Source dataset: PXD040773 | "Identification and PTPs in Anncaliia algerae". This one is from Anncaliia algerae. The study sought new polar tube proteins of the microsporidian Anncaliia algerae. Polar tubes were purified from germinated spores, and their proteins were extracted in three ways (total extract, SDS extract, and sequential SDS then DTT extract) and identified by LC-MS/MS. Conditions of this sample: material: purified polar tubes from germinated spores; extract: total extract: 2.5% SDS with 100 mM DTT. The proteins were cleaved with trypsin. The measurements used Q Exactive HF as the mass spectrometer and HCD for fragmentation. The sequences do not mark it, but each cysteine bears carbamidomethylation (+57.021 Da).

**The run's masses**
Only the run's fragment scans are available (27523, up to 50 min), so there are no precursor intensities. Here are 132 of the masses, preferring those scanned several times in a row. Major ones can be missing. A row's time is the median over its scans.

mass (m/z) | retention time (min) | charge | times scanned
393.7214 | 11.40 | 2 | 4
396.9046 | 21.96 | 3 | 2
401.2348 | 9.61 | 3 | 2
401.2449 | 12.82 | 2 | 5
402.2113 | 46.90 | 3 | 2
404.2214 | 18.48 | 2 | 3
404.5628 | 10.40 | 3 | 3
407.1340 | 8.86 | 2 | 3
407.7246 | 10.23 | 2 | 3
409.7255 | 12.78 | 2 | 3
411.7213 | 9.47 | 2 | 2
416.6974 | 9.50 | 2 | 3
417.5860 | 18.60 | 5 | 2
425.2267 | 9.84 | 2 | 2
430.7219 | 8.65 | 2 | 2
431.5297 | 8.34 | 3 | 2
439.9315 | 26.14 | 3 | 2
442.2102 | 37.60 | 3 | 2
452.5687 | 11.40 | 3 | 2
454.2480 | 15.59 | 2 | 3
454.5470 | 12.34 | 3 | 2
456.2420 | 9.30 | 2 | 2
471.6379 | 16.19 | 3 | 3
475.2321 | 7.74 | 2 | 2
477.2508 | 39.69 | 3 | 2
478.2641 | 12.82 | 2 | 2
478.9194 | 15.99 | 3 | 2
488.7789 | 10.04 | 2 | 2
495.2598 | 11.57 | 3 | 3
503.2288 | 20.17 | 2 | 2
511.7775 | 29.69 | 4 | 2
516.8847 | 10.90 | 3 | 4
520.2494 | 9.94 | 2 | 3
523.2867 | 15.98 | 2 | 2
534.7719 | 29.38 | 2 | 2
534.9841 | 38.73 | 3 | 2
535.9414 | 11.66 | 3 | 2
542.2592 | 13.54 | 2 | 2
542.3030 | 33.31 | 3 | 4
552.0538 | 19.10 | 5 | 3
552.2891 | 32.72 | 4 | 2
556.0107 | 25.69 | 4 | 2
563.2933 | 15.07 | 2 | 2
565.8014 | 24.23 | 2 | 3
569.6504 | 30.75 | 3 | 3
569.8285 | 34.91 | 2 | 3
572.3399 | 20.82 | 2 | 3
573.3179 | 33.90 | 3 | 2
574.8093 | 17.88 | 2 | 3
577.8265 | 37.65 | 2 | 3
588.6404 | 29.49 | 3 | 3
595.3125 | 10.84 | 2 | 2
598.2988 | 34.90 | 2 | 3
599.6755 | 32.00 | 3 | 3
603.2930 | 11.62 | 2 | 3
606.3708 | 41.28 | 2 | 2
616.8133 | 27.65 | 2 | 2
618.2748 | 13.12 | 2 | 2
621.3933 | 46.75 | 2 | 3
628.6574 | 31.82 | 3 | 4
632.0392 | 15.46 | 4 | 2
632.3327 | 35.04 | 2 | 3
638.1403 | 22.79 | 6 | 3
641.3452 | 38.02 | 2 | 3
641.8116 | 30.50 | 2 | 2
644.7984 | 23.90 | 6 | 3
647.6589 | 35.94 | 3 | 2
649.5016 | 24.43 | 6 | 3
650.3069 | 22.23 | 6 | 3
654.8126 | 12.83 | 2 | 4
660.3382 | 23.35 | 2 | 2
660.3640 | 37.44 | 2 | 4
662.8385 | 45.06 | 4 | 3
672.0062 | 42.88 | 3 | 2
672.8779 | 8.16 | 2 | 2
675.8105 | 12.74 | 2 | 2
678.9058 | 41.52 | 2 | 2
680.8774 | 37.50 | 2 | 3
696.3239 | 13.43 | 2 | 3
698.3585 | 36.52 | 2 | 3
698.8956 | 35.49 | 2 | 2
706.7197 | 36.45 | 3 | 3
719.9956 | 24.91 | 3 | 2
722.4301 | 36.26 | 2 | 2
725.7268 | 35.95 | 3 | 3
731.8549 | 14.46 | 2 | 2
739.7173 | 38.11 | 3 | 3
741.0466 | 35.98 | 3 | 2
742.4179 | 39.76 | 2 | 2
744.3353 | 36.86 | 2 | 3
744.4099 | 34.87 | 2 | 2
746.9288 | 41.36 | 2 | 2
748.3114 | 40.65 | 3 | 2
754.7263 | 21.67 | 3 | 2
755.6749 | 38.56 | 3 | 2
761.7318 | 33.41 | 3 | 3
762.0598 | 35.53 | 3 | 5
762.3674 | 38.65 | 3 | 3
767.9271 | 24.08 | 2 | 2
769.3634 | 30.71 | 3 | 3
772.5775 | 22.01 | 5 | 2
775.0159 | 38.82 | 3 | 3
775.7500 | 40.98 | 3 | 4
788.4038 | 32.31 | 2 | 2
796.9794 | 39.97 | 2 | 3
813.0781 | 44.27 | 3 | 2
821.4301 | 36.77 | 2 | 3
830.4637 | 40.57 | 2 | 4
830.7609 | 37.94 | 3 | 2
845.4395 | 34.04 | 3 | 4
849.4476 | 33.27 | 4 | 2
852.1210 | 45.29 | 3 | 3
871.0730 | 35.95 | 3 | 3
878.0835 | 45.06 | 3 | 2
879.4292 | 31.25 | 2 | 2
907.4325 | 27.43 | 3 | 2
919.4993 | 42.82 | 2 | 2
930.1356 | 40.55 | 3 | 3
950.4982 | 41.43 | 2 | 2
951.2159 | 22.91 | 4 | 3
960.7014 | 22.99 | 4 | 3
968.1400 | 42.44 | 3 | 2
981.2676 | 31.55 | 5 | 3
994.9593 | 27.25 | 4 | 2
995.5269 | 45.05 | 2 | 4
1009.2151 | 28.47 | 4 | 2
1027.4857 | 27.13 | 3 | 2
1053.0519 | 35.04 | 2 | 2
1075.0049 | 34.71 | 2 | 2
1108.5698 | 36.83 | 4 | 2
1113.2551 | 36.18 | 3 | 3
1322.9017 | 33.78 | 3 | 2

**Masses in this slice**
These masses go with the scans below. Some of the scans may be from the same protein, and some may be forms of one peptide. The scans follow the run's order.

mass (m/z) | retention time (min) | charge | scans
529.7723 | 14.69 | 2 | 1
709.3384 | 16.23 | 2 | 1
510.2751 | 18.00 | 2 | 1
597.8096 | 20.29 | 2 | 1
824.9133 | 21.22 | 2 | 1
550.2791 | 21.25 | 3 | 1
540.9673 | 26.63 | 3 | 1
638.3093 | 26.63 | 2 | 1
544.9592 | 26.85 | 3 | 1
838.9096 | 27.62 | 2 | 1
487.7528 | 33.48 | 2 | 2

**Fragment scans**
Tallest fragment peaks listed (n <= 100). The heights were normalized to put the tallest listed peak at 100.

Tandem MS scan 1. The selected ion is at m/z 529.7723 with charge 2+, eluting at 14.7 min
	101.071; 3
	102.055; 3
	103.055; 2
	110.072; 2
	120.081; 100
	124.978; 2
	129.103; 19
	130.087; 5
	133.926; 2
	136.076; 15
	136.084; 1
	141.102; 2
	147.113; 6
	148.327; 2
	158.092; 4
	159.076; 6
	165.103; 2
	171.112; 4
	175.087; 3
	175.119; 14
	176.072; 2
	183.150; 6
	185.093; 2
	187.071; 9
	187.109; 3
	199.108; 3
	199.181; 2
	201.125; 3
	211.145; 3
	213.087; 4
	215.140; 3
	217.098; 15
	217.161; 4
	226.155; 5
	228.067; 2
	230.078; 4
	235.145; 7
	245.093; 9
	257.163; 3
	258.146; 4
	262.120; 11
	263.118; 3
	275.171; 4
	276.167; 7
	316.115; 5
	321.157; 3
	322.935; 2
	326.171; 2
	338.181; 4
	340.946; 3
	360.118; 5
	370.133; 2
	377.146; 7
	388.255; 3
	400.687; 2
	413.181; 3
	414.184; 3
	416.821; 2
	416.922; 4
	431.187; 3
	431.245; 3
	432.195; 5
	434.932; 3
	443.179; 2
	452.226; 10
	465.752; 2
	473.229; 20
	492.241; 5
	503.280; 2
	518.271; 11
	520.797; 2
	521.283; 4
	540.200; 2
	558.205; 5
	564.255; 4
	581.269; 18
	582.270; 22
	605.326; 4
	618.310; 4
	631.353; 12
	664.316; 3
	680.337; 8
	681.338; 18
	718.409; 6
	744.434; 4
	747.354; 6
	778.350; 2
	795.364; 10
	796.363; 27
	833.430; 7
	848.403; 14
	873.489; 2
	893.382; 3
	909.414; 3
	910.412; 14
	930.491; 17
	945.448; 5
Fragment assignments: 473.229 is y8++; 129.103 is y1-H2O; 848.403 is y7; 183.150 is a2; 747.354 is y6; 147.113 is y1; 945.448 is y8; 130.087 is y1-NH3; 258.146 is y2-NH3; 275.171 is y2; 618.310 is y5; 388.255 is y3; 101.071 is imm(Q); 211.145 is b2; 257.163 is y2-H2O; 102.055 is imm(E); 503.280 is y4
Shortlist:
- LPTEDDIQK [high]
Likely co-fragmented peptide: FNDVENYR/2 at m/z 528.74, with 175.119 is y1; 262.120 is b2; 338.181 is y2; 377.146 is b3; 452.226 is y3; 581.269 is y4; 680.337 is y5; 795.364 is y6

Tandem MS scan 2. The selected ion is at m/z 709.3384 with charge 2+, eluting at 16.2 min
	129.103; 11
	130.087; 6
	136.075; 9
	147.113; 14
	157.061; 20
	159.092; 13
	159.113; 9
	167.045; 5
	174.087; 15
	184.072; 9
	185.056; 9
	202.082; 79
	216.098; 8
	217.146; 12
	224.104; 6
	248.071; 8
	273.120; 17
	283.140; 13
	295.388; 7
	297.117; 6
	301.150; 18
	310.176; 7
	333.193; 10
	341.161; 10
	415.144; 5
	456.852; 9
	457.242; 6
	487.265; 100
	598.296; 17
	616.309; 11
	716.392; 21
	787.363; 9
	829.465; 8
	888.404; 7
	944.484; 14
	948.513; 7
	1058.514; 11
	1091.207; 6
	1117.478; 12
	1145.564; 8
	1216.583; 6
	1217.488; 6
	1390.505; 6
Fragment assignments: 487.265 is y4; 202.082 is b2; 273.120 is b3; 598.296 is y5-H2O; 174.087 is a2; 147.113 is y1; 944.484 is y8; 159.092 is imm(W); 616.309 is y5; 129.103 is y1-H2O; 341.161 is int. PGW; 333.193 is y2; 184.072 is b2-H2O; 185.056 is b2-NH3; 1145.564 is y10; 216.098 is int. NT; 130.087 is y1-NH3
Shortlist:
- SNASNTNIEPGWK [very high]

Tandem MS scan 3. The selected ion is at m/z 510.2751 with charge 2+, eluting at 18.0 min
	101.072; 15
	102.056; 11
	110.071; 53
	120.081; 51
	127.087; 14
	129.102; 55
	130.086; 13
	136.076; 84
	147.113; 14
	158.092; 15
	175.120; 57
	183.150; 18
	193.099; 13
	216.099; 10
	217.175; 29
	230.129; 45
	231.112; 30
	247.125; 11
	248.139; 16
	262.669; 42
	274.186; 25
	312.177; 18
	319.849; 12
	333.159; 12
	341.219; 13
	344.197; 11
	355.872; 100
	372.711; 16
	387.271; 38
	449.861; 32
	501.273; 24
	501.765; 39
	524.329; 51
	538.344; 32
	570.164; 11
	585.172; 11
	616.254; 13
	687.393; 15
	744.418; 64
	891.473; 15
Fragment assignments: 136.076 is imm(Y); 744.418 is y6; 175.120 is y1; 110.071 is imm(H); 524.329 is y4; 120.081 is imm(F); 262.669 is y4++; 501.765 is prec-NH3++; 387.271 is y3; 274.186 is y2; 501.273 is prec-H2O++; 248.139 is a2; 372.711 is y6++; 891.473 is y7; 687.393 is y5; 101.072 is a1; 158.092 is y1-NH3; 616.254 is b5-NH3; 333.159 is b3; 344.197 is y5++
Shortlist:
- QFGYHIVR [very high]

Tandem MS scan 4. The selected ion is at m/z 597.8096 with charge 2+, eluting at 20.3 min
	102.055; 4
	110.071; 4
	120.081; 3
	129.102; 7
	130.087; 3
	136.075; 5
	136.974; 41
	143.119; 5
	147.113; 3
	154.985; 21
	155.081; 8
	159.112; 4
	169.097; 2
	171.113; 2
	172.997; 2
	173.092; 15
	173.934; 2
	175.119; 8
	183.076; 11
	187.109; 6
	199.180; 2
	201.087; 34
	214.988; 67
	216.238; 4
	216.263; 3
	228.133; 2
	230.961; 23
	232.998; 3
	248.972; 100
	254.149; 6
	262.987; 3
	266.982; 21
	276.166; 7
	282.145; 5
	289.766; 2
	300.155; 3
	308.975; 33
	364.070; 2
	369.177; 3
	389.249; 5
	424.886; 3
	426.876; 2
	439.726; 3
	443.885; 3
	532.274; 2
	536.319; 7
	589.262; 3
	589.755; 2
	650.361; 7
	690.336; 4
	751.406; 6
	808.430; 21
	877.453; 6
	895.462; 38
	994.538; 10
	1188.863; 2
Fragment assignments: 895.462 is y8; 201.087 is b2; 808.430 is y7; 173.092 is a2; 183.076 is b2-H2O; 994.538 is y9; 175.119 is y1; 650.361 is y5; 536.319 is y4; 276.166 is y2; 751.406 is y6; 877.453 is y8-H2O; 282.145 is b3-H2O; 389.249 is y3; 102.055 is a1; 300.155 is b3; 369.177 is b4-H2O; 439.726 is y8-NH3++; 120.081 is imm(F)
Shortlist:
- EAVSGTNFITR [very high]

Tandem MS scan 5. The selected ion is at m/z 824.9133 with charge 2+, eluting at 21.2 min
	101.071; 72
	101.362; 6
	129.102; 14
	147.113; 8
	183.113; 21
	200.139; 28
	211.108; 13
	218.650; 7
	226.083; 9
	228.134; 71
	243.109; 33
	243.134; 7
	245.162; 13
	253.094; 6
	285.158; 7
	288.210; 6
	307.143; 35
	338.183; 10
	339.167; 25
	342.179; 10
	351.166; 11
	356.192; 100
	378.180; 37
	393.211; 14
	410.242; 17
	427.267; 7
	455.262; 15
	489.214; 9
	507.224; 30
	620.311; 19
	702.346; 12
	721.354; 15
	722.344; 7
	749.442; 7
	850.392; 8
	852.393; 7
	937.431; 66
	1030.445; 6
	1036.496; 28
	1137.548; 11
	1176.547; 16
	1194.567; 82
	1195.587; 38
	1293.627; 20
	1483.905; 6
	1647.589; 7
Fragment assignments: 356.192 is b3; 1194.567 is y11; 101.071 is imm(Q); 228.134 is b2; 937.431 is y8; 378.180 is y3; 307.143 is y2; 243.109 is int. NQ; 507.224 is y4; 1036.496 is y9; 200.139 is a2; 339.167 is b3-NH3; 1293.627 is y12; 620.311 is y5; 1176.547 is y11-H2O; 721.354 is y6; 455.262 is b4; 129.102 is y1-H2O; 211.108 is b2-NH3; 702.346 is y13-H2O++; 1137.548 is y10; 338.183 is b3-H2O; 342.179 is int. NQV; 489.214 is y4-H2O; 147.113 is y1; 850.392 is y7; 243.134 is int. IE; 427.267 is a4
Shortlist:
- LNQVGTVSETIEACK [very high]

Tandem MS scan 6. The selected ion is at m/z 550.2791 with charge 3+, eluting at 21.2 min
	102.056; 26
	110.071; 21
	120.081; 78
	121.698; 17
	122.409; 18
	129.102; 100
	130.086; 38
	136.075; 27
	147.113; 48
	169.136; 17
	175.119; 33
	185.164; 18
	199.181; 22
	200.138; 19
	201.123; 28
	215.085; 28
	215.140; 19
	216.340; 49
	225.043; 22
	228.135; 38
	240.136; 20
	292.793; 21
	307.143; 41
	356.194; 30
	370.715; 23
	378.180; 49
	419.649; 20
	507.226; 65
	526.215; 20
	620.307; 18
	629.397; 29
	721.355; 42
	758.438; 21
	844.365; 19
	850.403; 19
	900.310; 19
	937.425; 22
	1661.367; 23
The same neutral mass as scan 5, in a different charge state and at about the same time. Recurring here: scan 5's y1, y2, y3, y4, y5, y6, y7 and y8.
Fragment assignments: 129.102 is y1-H2O; 507.226 is y4; 378.180 is y3; 147.113 is y1; 721.355 is y6; 307.143 is y2; 228.135 is b2; 130.086 is y1-NH3; 356.194 is b3; 102.056 is imm(E); 937.425 is y8; 850.403 is y7; 200.138 is a2; 620.307 is y5
Shortlist:
- LNQVGTVSETIEACK [very high]

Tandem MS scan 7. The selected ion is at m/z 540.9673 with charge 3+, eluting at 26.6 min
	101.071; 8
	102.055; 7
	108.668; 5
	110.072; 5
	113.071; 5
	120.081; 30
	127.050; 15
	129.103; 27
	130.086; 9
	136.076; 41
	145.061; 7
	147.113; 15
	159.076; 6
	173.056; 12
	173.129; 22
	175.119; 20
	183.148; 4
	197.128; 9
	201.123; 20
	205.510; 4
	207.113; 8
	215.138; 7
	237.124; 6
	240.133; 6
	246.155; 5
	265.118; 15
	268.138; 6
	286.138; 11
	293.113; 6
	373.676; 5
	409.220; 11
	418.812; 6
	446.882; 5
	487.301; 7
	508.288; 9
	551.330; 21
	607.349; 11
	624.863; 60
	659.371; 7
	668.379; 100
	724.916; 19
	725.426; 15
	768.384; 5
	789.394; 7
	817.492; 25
Fragment assignments: 668.379 is y11++; 624.863 is y10++; 136.076 is imm(Y); 120.081 is imm(F); 817.492 is y7; 173.129 is int. LS-CO; 551.330 is y9++; 175.119 is y1; 201.123 is int. LS; 724.916 is y12++; 173.056 is b2; 607.349 is y5; 409.220 is y3; 286.138 is b3; 508.288 is y4; 101.071 is imm(Q); 487.301 is y8++; 145.061 is a2; 659.371 is y11-H2O++; 246.155 is y2
Shortlist:
- GDLSFQRPIVVYAR [very high]

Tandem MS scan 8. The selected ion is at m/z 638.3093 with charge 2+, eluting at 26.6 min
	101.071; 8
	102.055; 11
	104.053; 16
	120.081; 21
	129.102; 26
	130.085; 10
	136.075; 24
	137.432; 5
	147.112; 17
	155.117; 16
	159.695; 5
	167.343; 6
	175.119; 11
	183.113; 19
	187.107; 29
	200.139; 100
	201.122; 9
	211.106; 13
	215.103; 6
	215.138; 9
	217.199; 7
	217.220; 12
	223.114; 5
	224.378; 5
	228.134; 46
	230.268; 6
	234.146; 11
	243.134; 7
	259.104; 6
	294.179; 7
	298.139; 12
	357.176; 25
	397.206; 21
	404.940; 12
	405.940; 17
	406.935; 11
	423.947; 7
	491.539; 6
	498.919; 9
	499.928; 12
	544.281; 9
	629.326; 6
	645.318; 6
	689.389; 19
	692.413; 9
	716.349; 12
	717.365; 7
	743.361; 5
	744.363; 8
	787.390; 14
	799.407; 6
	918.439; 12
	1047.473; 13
Fragment assignments: 200.139 is a2; 228.134 is b2; 129.102 is y1-H2O; 357.176 is b3; 136.075 is imm(Y); 397.206 is y3; 120.081 is imm(F); 147.112 is y1; 104.053 is imm(M); 787.390 is y7; 1047.473 is y9; 211.106 is b2-NH3; 716.349 is y6; 918.439 is y8; 234.146 is y2; 102.055 is imm(E); 130.085 is y1-NH3; 215.138 is int. LE-CO; 544.281 is y4; 243.134 is int. LE; 645.318 is y5
Shortlist:
- NLEMAATFYSK selected as M+1 [very high]

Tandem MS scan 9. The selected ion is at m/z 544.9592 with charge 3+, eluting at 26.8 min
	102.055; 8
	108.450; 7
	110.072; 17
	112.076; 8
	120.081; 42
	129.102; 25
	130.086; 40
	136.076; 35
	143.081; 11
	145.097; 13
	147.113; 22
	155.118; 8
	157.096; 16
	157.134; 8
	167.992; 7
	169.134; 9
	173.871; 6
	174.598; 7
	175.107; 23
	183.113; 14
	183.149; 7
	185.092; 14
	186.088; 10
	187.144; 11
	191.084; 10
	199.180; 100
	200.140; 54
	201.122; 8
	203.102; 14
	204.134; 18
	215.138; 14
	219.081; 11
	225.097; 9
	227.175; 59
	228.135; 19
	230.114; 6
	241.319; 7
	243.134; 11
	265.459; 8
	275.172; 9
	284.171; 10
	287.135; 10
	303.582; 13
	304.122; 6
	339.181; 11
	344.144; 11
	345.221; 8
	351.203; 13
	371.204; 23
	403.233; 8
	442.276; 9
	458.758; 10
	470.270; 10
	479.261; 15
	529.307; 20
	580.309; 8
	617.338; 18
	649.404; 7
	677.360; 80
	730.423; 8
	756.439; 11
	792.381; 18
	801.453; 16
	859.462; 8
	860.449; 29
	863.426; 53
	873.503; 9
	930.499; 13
Fragment assignments: 120.081 is imm(F); 130.086 is y1-NH3; 129.102 is y1-H2O; 371.204 is y3; 175.107 is a2; 147.113 is y1; 617.338 is y5; 110.072 is imm(H); 801.453 is y7; 185.092 is b2-H2O; 203.102 is b2; 930.499 is y8; 470.270 is y4; 284.171 is y2; 287.135 is int. TAN; 102.055 is imm(E); 730.423 is y6
Shortlist:
- TTANTTLEAIFVSHK [very high]

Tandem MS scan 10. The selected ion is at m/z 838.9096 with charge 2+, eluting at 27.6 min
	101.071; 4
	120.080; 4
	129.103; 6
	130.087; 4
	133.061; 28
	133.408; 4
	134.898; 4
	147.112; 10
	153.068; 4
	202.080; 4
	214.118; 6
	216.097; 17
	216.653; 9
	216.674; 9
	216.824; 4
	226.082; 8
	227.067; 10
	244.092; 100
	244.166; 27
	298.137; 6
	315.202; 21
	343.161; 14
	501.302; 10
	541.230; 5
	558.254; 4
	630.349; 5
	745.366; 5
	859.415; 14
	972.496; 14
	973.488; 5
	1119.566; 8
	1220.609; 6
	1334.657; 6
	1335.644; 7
Fragment assignments: 244.092 is b2; 244.166 is y2; 315.202 is y3; 216.097 is a2; 972.496 is y9; 343.161 is b3; 859.415 is y8; 147.112 is y1; 227.067 is b2-NH3; 501.302 is y5; 1119.566 is y10; 226.082 is b2-H2O; 214.118 is int. VN; 1334.657 is y12; 1220.609 is y11; 129.103 is y1-H2O; 541.230 is b5-NH3; 630.349 is y6; 745.366 is y7; 130.087 is y1-NH3; 120.080 is imm(F); 101.071 is imm(Q); 558.254 is b5
Shortlist:
- DQVNTFINDESVAPK [very high]

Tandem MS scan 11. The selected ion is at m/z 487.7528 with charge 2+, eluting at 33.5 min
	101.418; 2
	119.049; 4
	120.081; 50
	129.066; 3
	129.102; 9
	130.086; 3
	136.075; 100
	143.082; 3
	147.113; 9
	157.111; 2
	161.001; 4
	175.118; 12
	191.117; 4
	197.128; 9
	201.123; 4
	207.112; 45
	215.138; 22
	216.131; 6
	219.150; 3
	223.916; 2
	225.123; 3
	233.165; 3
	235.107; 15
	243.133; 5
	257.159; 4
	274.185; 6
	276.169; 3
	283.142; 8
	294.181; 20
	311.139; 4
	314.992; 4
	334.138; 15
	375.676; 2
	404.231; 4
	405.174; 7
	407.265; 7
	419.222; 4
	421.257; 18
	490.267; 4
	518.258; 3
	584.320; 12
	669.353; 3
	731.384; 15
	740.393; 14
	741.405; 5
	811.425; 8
Fragment assignments: 136.075 is imm(Y); 120.081 is imm(F); 207.112 is a2; 294.181 is y2; 334.138 is int. AFD; 235.107 is b2; 740.393 is y6; 129.102 is y1-H2O; 147.113 is y1; 407.265 is y3; 405.174 is int. AAFD; 276.169 is y2-H2O; 669.353 is y5; 130.086 is y1-NH3; 143.082 is int. AA
Shortlist:
- YAAFDIFK [very high]

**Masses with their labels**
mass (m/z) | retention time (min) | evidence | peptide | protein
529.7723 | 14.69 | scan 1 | LPTEDDIQK | ADP,ATP carrier protein (A0A059EZ60)
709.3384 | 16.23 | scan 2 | SNASNTNIEPGWK | ADP,ATP carrier protein (A0A059EZ60)
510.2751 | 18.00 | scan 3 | QFGYHIVR | Large ribosomal subunit protein uL15/eL18 domain-containing protein (A0A059EZA4)
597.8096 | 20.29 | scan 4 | EAVSGTNFITR | ADP,ATP carrier protein (A0A059EZ60)
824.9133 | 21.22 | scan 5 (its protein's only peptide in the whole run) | LNQVGTVSETIEACK | phosphopyruvate hydratase (A0A059F2B4) (rests on one peptide)
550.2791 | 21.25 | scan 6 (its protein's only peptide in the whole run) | LNQVGTVSETIEACK | phosphopyruvate hydratase (A0A059F2B4) (rests on one peptide)
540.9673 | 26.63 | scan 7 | GDLSFQRPIVVYAR | Large ribosomal subunit protein uL15/eL18 domain-containing protein (A0A059EZA4)
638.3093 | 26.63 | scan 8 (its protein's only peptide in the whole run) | NLEMAATFYSK selected as M+1 | phosphopyruvate hydratase (A0A059F2B4) (rests on one peptide)
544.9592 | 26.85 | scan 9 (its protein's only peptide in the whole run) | TTANTTLEAIFVSHK | Ribosomal protein L35Ae (A0A059F2Y8) (rests on one peptide)
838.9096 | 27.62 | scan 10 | DQVNTFINDESVAPK | Large ribosomal subunit protein uL15/eL18 domain-containing protein (A0A059EZA4)
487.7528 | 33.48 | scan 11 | YAAFDIFK | ADP,ATP carrier protein (A0A059EZ60)

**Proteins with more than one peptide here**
- Scans 1, 2, 4 and 11: 4 peptides of ADP,ATP carrier protein (H312_02469, A0A059EZ60). These scans cover residues 23-42, 458-465 and 544-556 of its 562 residues.
- Scans 3, 7 and 10: 3 peptides of Large ribosomal subunit protein uL15/eL18 domain-containing protein (H312_02214, A0A059EZA4). These scans cover residues 85-99, 104-111 and 114-127 of its 148 residues.
- Scans 5, 6 and 8: 2 peptides of phosphopyruvate hydratase (H312_01500, A0A059F2B4). These scans cover residues 177-187 and 335-349 of its 409 residues.